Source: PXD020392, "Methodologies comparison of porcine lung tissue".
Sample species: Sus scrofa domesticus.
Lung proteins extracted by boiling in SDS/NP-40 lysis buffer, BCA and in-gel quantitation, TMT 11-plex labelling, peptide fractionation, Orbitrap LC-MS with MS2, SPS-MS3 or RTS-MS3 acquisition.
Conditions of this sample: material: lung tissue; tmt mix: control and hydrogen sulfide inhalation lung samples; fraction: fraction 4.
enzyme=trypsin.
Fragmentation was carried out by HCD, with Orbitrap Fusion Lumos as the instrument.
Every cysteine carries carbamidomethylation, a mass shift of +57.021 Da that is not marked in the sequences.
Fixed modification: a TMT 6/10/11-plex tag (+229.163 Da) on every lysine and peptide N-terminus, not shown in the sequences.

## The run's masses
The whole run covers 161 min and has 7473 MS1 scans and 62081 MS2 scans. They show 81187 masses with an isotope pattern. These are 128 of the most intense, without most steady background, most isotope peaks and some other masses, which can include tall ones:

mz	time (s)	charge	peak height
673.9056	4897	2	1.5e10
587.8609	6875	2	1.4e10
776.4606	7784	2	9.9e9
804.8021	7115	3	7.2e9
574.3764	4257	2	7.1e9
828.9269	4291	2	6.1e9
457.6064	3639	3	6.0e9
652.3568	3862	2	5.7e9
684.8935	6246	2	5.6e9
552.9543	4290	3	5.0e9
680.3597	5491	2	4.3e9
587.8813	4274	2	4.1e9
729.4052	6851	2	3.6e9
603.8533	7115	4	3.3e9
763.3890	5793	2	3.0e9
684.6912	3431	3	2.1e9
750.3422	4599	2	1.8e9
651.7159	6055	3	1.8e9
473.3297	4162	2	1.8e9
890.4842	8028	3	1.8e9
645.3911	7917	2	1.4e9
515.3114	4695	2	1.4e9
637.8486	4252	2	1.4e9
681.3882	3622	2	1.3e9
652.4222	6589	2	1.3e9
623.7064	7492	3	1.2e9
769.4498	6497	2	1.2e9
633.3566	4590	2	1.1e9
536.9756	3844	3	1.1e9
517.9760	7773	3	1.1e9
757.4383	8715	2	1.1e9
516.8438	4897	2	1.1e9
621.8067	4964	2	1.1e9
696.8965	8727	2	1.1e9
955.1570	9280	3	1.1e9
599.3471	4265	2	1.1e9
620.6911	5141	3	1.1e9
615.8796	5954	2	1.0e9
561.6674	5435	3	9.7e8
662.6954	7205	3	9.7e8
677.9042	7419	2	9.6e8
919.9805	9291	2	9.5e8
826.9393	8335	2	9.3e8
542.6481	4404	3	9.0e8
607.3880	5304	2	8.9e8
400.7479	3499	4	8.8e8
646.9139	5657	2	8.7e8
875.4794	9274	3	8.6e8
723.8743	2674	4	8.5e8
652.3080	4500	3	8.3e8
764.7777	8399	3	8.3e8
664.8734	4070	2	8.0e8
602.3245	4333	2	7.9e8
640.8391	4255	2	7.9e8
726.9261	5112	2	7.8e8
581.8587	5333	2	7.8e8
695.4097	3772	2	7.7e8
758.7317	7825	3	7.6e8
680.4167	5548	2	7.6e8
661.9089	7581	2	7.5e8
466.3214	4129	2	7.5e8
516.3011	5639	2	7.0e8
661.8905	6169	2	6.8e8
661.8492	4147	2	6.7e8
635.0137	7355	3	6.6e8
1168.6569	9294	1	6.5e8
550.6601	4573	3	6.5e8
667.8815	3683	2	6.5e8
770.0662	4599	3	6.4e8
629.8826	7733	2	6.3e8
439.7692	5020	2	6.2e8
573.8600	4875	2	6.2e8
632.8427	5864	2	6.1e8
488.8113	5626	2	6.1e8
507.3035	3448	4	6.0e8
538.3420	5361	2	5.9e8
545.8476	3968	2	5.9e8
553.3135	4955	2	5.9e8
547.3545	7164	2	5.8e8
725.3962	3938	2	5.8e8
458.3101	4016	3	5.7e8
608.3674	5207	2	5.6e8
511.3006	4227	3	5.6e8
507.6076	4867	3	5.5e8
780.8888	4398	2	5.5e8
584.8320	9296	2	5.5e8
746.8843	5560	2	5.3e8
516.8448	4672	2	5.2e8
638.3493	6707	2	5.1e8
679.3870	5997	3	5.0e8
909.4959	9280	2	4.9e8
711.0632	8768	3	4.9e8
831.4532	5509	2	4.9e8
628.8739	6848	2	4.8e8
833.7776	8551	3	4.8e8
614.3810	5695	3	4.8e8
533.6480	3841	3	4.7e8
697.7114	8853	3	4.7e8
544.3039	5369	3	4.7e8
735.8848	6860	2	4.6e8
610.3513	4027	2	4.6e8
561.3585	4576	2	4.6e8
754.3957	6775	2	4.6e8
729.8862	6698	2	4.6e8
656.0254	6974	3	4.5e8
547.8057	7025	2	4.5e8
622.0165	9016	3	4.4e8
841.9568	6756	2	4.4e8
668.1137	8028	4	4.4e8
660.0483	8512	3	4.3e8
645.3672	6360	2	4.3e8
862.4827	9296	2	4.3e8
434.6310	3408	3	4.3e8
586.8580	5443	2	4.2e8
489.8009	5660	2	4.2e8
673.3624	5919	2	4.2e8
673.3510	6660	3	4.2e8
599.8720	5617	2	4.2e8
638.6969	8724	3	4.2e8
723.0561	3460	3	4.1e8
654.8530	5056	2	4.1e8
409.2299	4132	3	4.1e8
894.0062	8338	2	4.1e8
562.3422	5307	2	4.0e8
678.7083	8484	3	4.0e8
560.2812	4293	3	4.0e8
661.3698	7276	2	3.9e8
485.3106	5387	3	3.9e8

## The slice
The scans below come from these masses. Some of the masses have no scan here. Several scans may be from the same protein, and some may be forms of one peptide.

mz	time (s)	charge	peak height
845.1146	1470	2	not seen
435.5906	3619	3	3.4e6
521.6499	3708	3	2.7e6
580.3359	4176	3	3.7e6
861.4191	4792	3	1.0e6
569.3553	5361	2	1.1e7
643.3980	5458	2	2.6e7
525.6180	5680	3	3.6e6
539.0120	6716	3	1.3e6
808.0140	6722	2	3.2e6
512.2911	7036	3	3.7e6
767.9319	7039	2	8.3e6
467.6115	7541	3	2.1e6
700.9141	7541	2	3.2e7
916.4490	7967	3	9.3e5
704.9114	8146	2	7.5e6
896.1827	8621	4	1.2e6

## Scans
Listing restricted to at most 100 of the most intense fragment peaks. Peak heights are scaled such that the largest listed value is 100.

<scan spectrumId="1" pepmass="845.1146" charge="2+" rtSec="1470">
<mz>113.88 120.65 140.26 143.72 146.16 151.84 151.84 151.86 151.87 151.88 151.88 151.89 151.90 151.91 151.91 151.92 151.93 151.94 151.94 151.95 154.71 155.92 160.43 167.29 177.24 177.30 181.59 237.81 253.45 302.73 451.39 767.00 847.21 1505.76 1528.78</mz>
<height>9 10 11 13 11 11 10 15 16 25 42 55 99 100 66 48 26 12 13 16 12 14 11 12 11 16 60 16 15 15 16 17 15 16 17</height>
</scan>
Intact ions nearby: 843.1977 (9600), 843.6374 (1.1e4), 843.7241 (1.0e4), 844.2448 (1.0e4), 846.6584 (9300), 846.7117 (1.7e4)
What it could be: not identified

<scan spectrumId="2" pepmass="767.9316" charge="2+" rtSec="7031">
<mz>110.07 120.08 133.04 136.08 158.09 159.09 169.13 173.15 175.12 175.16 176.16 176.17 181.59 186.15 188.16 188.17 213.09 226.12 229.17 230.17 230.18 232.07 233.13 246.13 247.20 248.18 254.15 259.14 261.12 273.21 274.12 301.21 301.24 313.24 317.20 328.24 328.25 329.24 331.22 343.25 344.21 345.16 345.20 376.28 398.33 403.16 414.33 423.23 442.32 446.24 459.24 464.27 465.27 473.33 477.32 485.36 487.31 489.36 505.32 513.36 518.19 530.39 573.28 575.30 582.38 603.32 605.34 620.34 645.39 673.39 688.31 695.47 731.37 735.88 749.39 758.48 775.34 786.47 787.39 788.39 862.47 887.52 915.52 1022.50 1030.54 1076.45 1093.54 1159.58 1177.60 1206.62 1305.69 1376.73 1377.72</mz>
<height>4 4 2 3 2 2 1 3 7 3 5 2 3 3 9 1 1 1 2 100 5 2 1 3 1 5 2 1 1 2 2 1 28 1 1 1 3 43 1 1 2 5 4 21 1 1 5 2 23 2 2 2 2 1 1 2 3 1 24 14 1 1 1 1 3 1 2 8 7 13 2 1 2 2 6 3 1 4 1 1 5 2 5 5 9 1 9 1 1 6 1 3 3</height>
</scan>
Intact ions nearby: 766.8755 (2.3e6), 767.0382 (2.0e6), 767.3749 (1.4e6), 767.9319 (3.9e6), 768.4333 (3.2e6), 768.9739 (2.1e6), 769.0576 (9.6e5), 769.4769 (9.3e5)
What it could be:
#1 VIACLEDEK	confident
What each peak is: y1 +K (376.28), y2 +E (505.32), y3 +D (620.34), y4 +E (749.39), y5 +L (862.47), y6 +C (1022.50), y7 +A (1093.54), y8 +I (1206.62), b1 +V (329.24), b2 +I (442.32), b3 +A (513.36), b4 +C (673.39), b5 +L (786.47), b6 +E (915.52), b7 +D (1030.54), b8 +E (1159.58), y2-H2O (487.31), y3-NH3 (603.32), y4-H2O (731.37), a1 (301.24), a2 (414.33), a3 (485.36), a4 (645.39), a5 (758.48), a6 (887.52), internal AC (232.07), internal CL-CO (246.13), internal CL (274.12), internal IAC (345.16), internal CLE (403.16), internal CLED (518.19), immonium C(cam) (133.04), cleaved tag (230.17)
Likely interfering peptide: NDNDSWDYTKPYLGR, 3+, precursor 768.06. Ions: y1 (175.12), b2 (459.24), b3 (573.28), y5 (605.34), b4 (688.31), b5 (775.34), b7 (1076.45)

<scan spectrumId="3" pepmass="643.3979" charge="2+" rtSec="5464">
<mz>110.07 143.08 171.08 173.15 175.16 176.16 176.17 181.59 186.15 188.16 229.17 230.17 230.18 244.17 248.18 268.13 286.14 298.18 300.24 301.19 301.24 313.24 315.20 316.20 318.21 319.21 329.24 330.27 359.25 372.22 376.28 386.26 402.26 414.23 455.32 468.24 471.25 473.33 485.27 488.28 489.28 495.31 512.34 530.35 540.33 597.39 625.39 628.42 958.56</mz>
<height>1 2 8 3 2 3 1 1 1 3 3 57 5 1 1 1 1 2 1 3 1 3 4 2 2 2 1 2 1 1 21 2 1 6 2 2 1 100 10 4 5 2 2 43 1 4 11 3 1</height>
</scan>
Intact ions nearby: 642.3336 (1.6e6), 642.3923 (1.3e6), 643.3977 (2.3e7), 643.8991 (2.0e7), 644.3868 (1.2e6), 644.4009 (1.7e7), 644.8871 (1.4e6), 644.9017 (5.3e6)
What it could be: unassigned

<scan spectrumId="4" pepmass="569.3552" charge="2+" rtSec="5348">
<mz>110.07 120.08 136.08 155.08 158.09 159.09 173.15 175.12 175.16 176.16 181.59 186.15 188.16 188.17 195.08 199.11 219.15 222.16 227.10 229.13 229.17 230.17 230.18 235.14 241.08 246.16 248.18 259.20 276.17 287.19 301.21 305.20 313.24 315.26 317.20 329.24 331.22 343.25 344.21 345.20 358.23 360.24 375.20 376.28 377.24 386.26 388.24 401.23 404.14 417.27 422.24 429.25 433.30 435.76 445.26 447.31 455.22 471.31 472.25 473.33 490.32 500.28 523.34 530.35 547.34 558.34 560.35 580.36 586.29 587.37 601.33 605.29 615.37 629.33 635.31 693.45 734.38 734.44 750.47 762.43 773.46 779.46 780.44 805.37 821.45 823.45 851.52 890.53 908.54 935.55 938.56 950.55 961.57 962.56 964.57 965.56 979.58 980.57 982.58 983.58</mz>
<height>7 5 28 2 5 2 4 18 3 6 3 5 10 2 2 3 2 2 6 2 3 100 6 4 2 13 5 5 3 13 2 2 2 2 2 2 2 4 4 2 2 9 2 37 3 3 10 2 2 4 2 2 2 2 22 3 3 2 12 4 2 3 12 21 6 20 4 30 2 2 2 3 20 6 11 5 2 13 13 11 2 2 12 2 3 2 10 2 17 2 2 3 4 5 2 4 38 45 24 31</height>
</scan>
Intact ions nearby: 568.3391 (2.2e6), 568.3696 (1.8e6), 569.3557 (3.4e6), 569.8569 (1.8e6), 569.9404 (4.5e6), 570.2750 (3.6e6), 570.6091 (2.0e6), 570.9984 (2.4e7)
What it could be:
#1 GTGLGFK	confident
What each peak is: y1 +K (376.28), y2 +F (523.34), y3 +G (580.36), y4 +L (693.45), y5 +G (750.47), y6 +T (851.52), b1 +G (287.19), b2 +T (388.24), b3 +G (445.26), b4 +L (558.34), b5 +G (615.37), b6 +F (762.43), a1 (259.20), a2 (360.24), a3 (417.27), a4 (530.35), a5 (587.37), a6 (734.44), p-H2O^2 (560.35), immonium F (120.08), cleaved tag (230.17)

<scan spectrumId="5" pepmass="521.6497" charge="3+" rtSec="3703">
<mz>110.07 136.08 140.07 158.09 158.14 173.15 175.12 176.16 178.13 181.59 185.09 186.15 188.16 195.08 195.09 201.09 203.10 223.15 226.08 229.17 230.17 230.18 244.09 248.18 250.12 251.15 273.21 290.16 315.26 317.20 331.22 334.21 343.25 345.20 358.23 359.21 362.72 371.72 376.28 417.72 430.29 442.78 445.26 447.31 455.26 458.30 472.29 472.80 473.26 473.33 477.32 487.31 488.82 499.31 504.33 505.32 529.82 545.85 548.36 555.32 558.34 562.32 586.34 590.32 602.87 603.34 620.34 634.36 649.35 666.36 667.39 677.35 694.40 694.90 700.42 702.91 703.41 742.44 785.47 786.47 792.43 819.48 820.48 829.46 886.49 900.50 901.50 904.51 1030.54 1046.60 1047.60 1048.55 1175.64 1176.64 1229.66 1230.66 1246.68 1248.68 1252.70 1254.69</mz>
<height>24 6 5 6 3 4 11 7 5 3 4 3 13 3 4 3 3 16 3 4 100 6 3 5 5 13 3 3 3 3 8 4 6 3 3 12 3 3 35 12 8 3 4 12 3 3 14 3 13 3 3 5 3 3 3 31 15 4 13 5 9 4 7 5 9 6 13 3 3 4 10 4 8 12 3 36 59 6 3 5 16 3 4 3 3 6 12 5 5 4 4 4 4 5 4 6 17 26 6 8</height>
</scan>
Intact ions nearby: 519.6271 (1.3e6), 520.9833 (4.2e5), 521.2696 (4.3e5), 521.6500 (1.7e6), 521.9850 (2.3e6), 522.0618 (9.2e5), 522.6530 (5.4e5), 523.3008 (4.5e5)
What it could be:
#1 ENLKDEK	confident
What each peak is: y1 +K (376.28), y2 +E (505.32), y3 +D (620.34), y5^2 +LK (545.85), y6^2 +N (602.87), b1 +E (359.21), b2 +N (473.26), b3 +L (586.34), b5^2 +KD (529.82), y2-H2O (487.31), a1 (331.22), a2 (445.26), a3 (558.34), cleaved tag (230.17)

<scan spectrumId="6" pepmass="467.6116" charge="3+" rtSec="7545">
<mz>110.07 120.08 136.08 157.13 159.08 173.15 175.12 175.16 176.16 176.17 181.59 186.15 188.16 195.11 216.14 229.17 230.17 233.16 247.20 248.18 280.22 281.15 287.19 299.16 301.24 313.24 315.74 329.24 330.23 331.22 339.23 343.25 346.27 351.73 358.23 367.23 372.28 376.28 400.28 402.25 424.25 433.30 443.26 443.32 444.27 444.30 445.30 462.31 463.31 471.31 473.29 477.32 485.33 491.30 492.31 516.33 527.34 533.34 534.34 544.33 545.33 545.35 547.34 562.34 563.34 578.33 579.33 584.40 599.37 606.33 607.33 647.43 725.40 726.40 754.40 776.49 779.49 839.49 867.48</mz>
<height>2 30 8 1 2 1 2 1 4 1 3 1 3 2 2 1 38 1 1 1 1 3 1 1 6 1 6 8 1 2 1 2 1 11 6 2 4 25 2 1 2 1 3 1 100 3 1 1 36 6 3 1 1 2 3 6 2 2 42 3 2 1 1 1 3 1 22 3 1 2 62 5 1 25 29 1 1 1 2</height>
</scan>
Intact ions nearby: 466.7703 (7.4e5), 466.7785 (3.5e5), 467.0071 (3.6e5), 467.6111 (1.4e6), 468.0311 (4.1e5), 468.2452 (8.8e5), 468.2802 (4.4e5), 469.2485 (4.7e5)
What it could be:
#1 VDYFIASK	confident
What each peak is: y1 +K (376.28), y2 +S (463.31), y3 +A (534.34), y4 +I (647.43), b1 +V (329.24), b2 +D (444.27), b3 +Y (607.33), b4 +F (754.40), b5 +I (867.48), y2-H2O (445.30), y3-H2O (516.33), y5-H2O (776.49), a1 (301.24), a3 (579.33), a4 (726.40), a5 (839.49), internal AS (159.08), immonium F (120.08), immonium Y (136.08), cleaved tag (230.17)

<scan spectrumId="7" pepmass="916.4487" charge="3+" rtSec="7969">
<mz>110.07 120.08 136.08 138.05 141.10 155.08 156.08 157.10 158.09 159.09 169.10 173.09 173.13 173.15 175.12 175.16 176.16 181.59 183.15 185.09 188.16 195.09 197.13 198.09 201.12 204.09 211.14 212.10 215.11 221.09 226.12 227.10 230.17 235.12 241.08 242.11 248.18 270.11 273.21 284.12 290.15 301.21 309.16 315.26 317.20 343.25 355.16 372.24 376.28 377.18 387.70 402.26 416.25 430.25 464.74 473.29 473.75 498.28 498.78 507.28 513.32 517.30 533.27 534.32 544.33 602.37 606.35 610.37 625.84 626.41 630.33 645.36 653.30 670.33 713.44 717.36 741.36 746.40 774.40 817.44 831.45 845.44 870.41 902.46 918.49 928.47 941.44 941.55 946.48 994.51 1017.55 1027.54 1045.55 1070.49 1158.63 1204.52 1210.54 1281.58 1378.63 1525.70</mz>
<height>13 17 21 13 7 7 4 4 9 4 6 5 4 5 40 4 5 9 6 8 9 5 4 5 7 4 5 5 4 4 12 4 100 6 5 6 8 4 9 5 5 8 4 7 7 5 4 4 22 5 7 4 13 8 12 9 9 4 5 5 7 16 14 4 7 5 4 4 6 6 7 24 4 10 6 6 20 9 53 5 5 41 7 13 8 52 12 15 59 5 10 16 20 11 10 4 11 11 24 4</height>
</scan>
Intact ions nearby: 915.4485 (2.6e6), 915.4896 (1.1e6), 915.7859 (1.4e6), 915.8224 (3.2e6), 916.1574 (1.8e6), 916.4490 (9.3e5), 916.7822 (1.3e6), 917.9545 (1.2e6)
What it could be:
#1 WTQEATVLFPAGM[+15.9949]EAEAHGVSDR	confident
What each peak is: y1 +R (175.12), y2 +D (290.15), y3 +S (377.18), y5 +GV (533.27), y6 +H (670.33), y7 +A (741.36), y8 +E (870.41), y9 +A (941.44), y10 +E (1070.49), b1 +W (416.25), b2 +T (517.30), b3 +Q (645.36), b4 +E (774.40), b5 +A (845.44), b6 +T (946.48), b7 +V (1045.55), b8 +L (1158.63), y1-NH3 (158.09), y6-NH3 (653.30), y12-CH4SO (1210.54), y13-CH4SO (1281.58), y14-CH4SO (1378.63), y15-CH4SO (1525.70), b6-H2O (928.47), b7-H2O (1027.54), a4 (746.40), a5 (817.44), a6 (918.49), a7 (1017.55), internal PA-CO (141.10), internal AT-H2O (155.08), internal GV (157.10), internal PA (169.10), internal AT (173.09), internal TV-CO (173.13), internal HG (195.09), internal TV (201.12), internal PAG (226.12), immonium H (110.07), immonium F (120.08), immonium W (159.09), cleaved tag (230.17)

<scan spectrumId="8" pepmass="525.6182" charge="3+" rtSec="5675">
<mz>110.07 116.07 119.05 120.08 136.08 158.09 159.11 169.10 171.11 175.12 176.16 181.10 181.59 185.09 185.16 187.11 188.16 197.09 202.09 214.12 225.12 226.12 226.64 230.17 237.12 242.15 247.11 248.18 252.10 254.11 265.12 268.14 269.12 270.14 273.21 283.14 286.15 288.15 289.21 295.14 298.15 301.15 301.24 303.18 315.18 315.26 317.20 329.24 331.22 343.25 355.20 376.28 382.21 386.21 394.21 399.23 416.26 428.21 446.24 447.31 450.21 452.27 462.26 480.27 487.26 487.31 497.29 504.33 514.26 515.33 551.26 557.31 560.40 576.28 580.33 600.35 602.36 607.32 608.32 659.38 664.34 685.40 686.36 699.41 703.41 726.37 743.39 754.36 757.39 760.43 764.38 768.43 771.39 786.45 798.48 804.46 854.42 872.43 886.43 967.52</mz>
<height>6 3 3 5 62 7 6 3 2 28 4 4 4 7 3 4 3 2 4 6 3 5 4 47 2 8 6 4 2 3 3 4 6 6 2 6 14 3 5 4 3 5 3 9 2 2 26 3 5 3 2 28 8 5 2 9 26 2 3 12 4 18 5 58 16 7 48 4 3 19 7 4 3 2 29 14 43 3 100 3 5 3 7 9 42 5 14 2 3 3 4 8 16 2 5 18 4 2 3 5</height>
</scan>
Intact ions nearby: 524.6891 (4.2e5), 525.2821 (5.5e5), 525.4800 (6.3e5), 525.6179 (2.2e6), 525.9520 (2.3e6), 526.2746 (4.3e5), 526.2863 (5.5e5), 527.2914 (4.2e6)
What it could be:
#1 SYQYTTSVLQR	confident
What each peak is: y1 +R (175.12), y2 +Q (303.18), y3 +L (416.26), y4 +V (515.33), y5 +S (602.36), y6 +T (703.41), y7 +T (804.46), y8 +Y (967.52), b1 +S (317.20), b2 +Y (480.27), b3 +Q (608.32), b4 +Y (771.39), b5 +T (872.43), y1-NH3 (158.09), y2-NH3 (286.15), y3-NH3 (399.23), y6-H2O (685.40), y7-H2O (786.45), b2-H2O (462.26), b4-NH3 (754.36), b5-H2O (854.42), a1 (289.21), a2 (452.27), a3 (580.33), a4 (743.39), internal SV-CO (159.11), internal SV-H2O (169.10), internal SV (187.11), internal YT-CO (237.12), internal LQ (242.15), internal YT-H2O (247.11), internal YT (265.12), internal TSV-H2O (270.14), internal TSV (288.15), immonium Y (136.08), cleaved tag (230.17)

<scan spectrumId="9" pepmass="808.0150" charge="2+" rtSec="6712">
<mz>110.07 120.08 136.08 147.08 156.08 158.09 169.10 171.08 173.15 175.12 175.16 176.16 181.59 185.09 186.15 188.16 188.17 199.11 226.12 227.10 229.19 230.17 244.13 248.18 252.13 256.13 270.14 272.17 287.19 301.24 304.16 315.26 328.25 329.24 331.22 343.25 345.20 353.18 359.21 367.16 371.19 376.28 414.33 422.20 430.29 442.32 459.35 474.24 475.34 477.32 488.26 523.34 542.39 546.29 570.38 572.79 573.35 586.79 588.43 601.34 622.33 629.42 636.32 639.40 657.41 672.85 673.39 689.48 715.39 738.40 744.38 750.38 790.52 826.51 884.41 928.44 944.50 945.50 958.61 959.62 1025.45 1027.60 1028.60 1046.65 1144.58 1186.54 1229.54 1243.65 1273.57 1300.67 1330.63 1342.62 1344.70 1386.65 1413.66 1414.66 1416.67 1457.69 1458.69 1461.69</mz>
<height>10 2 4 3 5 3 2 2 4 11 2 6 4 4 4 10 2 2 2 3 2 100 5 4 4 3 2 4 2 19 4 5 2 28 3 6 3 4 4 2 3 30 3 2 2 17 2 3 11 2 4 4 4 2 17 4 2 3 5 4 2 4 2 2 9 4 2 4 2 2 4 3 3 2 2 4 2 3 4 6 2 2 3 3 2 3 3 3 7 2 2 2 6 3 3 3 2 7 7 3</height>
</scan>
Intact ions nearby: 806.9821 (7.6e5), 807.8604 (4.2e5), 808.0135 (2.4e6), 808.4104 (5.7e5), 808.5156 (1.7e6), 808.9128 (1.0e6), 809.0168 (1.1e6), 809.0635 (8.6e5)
What it could be:
#1 VLQSPATTIVK	confident
What each peak is: y1 +K (376.28), y2 +V (475.34), y3 +I (588.43), y4 +T (689.48), y5 +T (790.52), y7 +PA (958.61), b1 +V (329.24), b2 +L (442.32), b3 +Q (570.38), b4 +S (657.41), b8 (1027.60), b4-H2O (639.40), a1 (301.24), a2 (414.33), a3 (542.39), a4 (629.42), internal PAT-H2O (252.13), internal SPA (256.13), internal PAT (270.14), internal PATT (371.19), cleaved tag (230.17), b8+i (1028.60)

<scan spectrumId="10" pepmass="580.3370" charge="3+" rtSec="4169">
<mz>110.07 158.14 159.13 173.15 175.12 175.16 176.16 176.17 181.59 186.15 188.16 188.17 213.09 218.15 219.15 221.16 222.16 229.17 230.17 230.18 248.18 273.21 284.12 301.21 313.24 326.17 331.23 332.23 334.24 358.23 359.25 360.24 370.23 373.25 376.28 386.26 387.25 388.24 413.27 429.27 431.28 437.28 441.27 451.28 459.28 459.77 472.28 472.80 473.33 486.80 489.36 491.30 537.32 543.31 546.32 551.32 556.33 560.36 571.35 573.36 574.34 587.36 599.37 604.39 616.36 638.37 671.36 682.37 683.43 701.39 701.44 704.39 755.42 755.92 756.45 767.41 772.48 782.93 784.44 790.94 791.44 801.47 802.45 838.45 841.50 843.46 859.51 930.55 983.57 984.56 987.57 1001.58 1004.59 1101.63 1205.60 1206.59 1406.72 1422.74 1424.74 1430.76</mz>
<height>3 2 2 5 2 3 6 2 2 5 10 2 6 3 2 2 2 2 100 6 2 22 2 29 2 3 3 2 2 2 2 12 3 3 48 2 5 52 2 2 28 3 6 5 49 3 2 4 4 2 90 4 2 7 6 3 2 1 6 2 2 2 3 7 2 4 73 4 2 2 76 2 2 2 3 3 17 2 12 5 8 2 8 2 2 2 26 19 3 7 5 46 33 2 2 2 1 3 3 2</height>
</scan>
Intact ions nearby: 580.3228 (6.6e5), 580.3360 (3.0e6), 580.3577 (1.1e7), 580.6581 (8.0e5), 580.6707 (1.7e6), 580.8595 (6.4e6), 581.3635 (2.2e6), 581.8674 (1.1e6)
What it could be:
#1 GKEQAEFDK	probable
What each peak is: y1 +K (376.28), y2 +D (491.30), y3 +F (638.37), y4 +E (767.41), y5 +A (838.45), b3^2 +GKE (387.25), b4^2 +Q (451.28), b5^2 +A (486.80), b6 +E (1101.63), b6^2 (551.32), b8^2 +FD (682.37), y1-NH3 (359.25), p-H2O^3 (574.34), cleaved tag (230.17)

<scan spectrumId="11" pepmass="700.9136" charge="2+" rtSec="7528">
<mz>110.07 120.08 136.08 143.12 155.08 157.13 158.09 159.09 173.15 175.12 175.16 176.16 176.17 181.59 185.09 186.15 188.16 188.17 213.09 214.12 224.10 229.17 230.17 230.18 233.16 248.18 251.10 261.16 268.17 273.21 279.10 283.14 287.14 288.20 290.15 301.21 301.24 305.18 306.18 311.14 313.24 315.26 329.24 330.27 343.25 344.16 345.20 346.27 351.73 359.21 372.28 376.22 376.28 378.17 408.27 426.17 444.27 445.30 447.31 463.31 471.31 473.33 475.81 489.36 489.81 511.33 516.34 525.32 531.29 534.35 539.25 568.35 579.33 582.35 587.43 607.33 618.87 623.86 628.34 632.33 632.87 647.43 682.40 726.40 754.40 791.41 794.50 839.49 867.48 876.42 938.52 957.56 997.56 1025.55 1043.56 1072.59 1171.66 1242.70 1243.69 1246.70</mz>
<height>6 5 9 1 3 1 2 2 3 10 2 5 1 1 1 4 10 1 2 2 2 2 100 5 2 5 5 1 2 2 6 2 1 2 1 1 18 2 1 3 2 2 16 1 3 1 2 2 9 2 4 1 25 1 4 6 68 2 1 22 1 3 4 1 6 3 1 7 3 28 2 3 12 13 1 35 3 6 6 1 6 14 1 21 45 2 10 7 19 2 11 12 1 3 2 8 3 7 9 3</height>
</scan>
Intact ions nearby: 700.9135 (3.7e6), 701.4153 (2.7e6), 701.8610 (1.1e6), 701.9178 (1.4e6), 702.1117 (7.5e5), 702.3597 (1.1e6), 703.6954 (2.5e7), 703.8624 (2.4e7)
Same neutral mass as scan 6, at another charge and at about the same time. Shared peaks include scan 6's b2, b3, b4, b5, y1, y2, y3 and y4.
What it could be:
#1 VDYFIASK	confident
What each peak is: y1 +K (376.28), y2 +S (463.31), y3 +A (534.35), y4 +I (647.43), y5 +F (794.50), y6 +Y (957.56), y7 +D (1072.59), b1 +V (329.24), b2 +D (444.27), b3 +Y (607.33), b4 +F (754.40), b5 +I (867.48), b6 +A (938.52), b7 +S (1025.55), y2-H2O (445.30), y3-H2O (516.34), a1 (301.24), a3 (579.33), a4 (726.40), a5 (839.49), a7 (997.56), internal FI-CO (233.16), internal DY-CO (251.10), internal FI (261.16), internal DY (279.10), internal YF-CO (283.14), internal YF (311.14), internal DYF (426.17), internal DYFI (539.25), immonium F (120.08), immonium Y (136.08), cleaved tag (230.17)

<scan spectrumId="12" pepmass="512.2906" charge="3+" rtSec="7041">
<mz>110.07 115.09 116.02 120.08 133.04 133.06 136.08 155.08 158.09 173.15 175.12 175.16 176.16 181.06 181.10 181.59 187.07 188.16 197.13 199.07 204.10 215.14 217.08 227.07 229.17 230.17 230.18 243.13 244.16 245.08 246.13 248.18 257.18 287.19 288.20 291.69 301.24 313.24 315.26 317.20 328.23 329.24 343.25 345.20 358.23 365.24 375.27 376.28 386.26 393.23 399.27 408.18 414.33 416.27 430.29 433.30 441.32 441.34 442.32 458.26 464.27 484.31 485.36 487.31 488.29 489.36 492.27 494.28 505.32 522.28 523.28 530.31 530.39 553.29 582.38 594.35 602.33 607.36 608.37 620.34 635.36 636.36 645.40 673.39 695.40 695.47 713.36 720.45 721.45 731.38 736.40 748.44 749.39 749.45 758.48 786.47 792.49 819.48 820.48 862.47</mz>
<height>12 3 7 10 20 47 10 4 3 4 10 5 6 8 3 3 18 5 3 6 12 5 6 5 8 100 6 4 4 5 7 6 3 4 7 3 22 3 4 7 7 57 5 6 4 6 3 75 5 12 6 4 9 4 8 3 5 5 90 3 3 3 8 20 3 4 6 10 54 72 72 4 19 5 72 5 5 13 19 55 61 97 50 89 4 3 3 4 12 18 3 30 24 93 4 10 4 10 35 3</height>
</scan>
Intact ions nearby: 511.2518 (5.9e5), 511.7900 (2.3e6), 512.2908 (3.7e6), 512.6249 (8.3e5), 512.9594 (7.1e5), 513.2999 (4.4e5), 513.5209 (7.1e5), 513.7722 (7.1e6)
The same neutral mass as scan 2, at another charge and at about the same time. The peaks in common include that scan's b2, b4, b5, y1, y2, y3, y4 and y5.
What it could be:
#1 VIACLEDEK	confident
What each peak is: y1 +K (376.28), y2 +E (505.32), y3 +D (620.34), y4 +E (749.39), y5 +L (862.47), b1 +V (329.24), b2 +I (442.32), b4 +AC (673.39), b5 +L (786.47), y2-H2O (487.31), y2-H2O^2 (244.16), y3-H2O (602.33), y4-H2O (731.38), a1 (301.24), a2 (414.33), a3 (485.36), a4 (645.40), a5 (758.48), immonium C(cam) (133.04), cleaved tag (230.17)

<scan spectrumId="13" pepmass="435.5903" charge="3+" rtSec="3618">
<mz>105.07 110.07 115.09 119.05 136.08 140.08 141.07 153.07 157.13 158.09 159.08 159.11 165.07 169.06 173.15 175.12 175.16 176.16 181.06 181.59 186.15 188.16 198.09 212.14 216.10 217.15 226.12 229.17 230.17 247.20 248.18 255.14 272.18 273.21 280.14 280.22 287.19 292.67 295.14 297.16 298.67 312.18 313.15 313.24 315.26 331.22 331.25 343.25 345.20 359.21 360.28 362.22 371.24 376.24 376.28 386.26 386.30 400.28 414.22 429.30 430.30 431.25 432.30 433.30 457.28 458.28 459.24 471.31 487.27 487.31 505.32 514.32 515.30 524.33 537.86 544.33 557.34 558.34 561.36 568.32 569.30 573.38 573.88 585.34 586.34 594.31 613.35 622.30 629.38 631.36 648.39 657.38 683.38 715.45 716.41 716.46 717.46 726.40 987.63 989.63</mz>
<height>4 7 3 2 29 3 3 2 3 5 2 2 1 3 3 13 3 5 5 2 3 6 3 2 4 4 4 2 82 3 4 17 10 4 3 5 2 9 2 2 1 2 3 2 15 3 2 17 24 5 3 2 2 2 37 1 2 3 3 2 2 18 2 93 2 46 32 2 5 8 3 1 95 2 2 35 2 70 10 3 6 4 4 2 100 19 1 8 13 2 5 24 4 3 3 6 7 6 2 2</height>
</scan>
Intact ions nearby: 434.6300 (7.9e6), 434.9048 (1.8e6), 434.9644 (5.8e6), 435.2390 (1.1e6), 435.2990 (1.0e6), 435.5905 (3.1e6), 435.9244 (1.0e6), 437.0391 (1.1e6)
What it could be:
#1 IDGAASQGK	confident
What each peak is: y1 +K (376.28), y2 +G (433.30), y2^2 (217.15), y3 +Q (561.36), y4 +S (648.39), b1 +I (343.25), b2 +D (458.28), b3 +G (515.30), b4 +A (586.34), b5 +A (657.38), y3-NH3 (544.33), y4-NH3 (631.36), b4-H2O (568.32), b6-H2O (726.40), a1 (315.26), a3 (487.31), a4 (558.34), a5 (629.38), internal AS-H2O (141.07), internal AS (159.08), internal SQ-H2O (198.09), internal SQ (216.10), cleaved tag (230.17)

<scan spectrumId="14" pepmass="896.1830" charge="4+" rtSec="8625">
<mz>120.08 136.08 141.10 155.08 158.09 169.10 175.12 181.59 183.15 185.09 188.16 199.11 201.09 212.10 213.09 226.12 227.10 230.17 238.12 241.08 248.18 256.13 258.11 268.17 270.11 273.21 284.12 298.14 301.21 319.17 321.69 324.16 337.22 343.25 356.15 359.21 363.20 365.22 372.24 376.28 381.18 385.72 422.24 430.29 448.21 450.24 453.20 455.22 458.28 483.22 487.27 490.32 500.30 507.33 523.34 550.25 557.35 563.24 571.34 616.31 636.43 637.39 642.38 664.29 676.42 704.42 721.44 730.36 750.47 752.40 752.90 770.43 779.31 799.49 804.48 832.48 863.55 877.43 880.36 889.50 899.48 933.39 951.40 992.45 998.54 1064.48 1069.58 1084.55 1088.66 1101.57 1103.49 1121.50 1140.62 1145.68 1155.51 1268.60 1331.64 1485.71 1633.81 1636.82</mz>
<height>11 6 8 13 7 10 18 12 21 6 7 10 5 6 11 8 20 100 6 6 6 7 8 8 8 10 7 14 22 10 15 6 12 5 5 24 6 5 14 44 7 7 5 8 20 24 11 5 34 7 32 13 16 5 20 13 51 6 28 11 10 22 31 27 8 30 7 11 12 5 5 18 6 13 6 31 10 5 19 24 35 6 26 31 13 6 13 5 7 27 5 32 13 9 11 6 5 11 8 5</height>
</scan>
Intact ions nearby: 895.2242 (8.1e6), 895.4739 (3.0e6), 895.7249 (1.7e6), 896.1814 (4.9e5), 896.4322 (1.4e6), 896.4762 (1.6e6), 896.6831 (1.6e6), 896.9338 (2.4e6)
What it could be:
#1 EVVFQGPDPASPEAGGAEEPGPIGLATDTDESGR	confident
What each peak is: y1 +R (175.12), y3 +SG (319.17), y4 +E (448.21), y5 +D (563.24), y6 +T (664.29), y7 +D (779.31), y8 +T (880.36), y9 +A (951.40), y10 +L (1064.48), y11 +G (1121.50), y13 +PI (1331.64), y15 +PG (1485.71), b1 +E (359.21), b2 +V (458.28), b3 +V (557.35), b4 +F (704.42), b5 +Q (832.48), b6 +G (889.50), b8 +PD (1101.57), y1-NH3 (158.09), y9-H2O (933.39), y11-H2O (1103.49), b8-NH3 (1084.55), a2 (430.29), a4 (676.42), a5 (804.48), internal PAS-H2O (238.12), internal PAS (256.13), internal EAG (258.11), internal GPI (268.17), internal GPD (270.11), internal DPA (284.12), internal PEA (298.14), internal EEP (356.15), internal PGPI (365.22), internal PDPA (381.18), internal PGPIG (422.24), internal PEAGGA (483.22), immonium F (120.08), cleaved tag (230.17)

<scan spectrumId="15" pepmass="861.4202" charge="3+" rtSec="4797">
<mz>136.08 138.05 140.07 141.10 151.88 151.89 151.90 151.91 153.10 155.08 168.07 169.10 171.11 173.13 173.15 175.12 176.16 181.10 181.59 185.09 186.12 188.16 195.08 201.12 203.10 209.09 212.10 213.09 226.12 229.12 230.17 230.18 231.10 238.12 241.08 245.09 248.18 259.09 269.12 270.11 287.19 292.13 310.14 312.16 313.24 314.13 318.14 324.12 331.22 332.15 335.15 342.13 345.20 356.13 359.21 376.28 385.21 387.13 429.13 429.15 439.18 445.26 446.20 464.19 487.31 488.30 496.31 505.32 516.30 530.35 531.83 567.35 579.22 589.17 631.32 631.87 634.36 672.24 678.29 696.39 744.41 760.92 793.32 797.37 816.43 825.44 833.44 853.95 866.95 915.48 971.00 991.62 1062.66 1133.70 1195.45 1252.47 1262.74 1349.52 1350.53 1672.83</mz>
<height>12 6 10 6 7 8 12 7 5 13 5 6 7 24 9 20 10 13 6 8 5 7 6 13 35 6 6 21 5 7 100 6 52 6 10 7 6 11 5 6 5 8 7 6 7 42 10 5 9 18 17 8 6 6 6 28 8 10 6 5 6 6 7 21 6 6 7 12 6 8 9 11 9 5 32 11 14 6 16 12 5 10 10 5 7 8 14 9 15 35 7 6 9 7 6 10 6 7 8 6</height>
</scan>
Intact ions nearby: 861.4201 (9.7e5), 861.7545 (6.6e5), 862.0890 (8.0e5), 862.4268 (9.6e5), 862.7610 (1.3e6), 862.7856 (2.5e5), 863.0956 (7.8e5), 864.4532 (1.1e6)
What it could be: no confident match

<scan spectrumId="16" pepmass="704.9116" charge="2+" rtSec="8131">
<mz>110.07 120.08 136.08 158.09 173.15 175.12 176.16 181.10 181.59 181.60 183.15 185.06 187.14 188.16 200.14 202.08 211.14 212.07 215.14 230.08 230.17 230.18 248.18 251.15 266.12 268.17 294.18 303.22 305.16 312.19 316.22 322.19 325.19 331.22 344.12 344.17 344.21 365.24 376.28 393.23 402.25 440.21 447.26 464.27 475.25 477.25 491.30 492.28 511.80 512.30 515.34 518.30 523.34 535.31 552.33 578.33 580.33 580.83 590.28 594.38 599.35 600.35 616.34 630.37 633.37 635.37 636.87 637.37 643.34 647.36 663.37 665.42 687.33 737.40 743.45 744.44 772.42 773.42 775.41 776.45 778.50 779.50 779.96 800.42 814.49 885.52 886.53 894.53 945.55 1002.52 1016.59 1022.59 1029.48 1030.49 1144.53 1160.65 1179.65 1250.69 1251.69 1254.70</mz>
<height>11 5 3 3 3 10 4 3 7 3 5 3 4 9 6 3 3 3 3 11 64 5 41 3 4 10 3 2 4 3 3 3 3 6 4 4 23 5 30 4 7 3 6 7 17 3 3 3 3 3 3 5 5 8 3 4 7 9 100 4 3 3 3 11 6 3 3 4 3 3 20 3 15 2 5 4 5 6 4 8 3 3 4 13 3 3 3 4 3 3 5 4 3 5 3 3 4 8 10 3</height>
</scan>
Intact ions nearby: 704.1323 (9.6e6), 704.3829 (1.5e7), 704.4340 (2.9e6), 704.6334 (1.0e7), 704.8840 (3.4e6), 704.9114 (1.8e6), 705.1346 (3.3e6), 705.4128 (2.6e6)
What it could be:
#1 YAAQLPTLFR	probable
What each peak is: y1 +R (175.12), y2 +F (322.19), y5 +PTL (633.37), y8 +AQL (945.55), y9 +A (1016.59), b1 +Y (393.23), b2 +A (464.27), b3 +A (535.31), b4 +Q (663.37), b5 +L (776.45), y1-NH3 (158.09), y2-NH3 (305.16), y5-NH3 (616.34), a1 (365.24), a4 (635.37), immonium F (120.08), immonium Y (136.08), cleaved tag (230.17)
Likely interfering peptide: TALDLAAFK, 2+, precursor 704.44. Ions: y1 (376.28), b2 (402.25), b3 (515.34), y2 (523.34), y3 (594.38), b4 (630.37), y4 (665.42), b5 (743.45), y5 (778.50), b6 (814.49), b7 (885.52)

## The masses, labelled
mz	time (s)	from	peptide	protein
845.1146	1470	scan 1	not assigned	-
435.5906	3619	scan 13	IDGAASQGK	RHEB
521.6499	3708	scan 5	ENLKDEK	Translocation protein SEC62 (A0A8D0JB69)
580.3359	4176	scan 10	GKEQAEFDK	IF rod domain-containing protein (A0A8D1IC22)
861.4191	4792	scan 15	not assigned	-
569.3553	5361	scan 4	GTGLGFK	IF rod domain-containing protein (A0A8D1IC22)
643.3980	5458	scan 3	not assigned	-
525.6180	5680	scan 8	SYQYTTSVLQR	IF rod domain-containing protein (A0A8D1IC22)
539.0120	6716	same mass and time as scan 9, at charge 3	VLQSPATTIVK	Polyribonucleotide nucleotidyltransferase 1, mitochondrial (A0A8D1XE26)
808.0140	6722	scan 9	VLQSPATTIVK	Polyribonucleotide nucleotidyltransferase 1, mitochondrial (A0A8D1XE26)
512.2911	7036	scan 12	VIACLEDEK	IF rod domain-containing protein (A0A8D1IC22)
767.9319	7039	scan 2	VIACLEDEK	IF rod domain-containing protein (A0A8D1IC22)
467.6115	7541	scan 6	VDYFIASK	Translocation protein SEC62 (A0A8D0JB69)
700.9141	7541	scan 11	VDYFIASK	Translocation protein SEC62 (A0A8D0JB69)
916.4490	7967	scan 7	WTQEATVLFPAGM[+15.9949]EAEAHGVSDR	IF rod domain-containing protein (A0A8D1IC22)
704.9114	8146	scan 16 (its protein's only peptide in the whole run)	YAAQLPTLFR	Modulator of non-genomic activity of estrogen receptor (A0A8D0Y119) (rests on one peptide)
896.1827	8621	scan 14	EVVFQGPDPASPEAGGAEEPGPIGLATDTDESGR	IF rod domain-containing protein (A0A8D1IC22)

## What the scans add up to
- Scans 2, 4, 7, 8, 10, 12 and 14: 6 peptides of IF rod domain-containing protein (A0A8D1IC22). These scans cover residues 272-280, 341-351, 1051-1057, 1177-1210, 1461-1483 and 1516-1524 of its 1561 residues.
- Scans 5, 6 and 11: 2 peptides of Translocation protein SEC62 (A0A8D0JB69). These scans cover residues 78-85 and 162-168 of its 414 residues.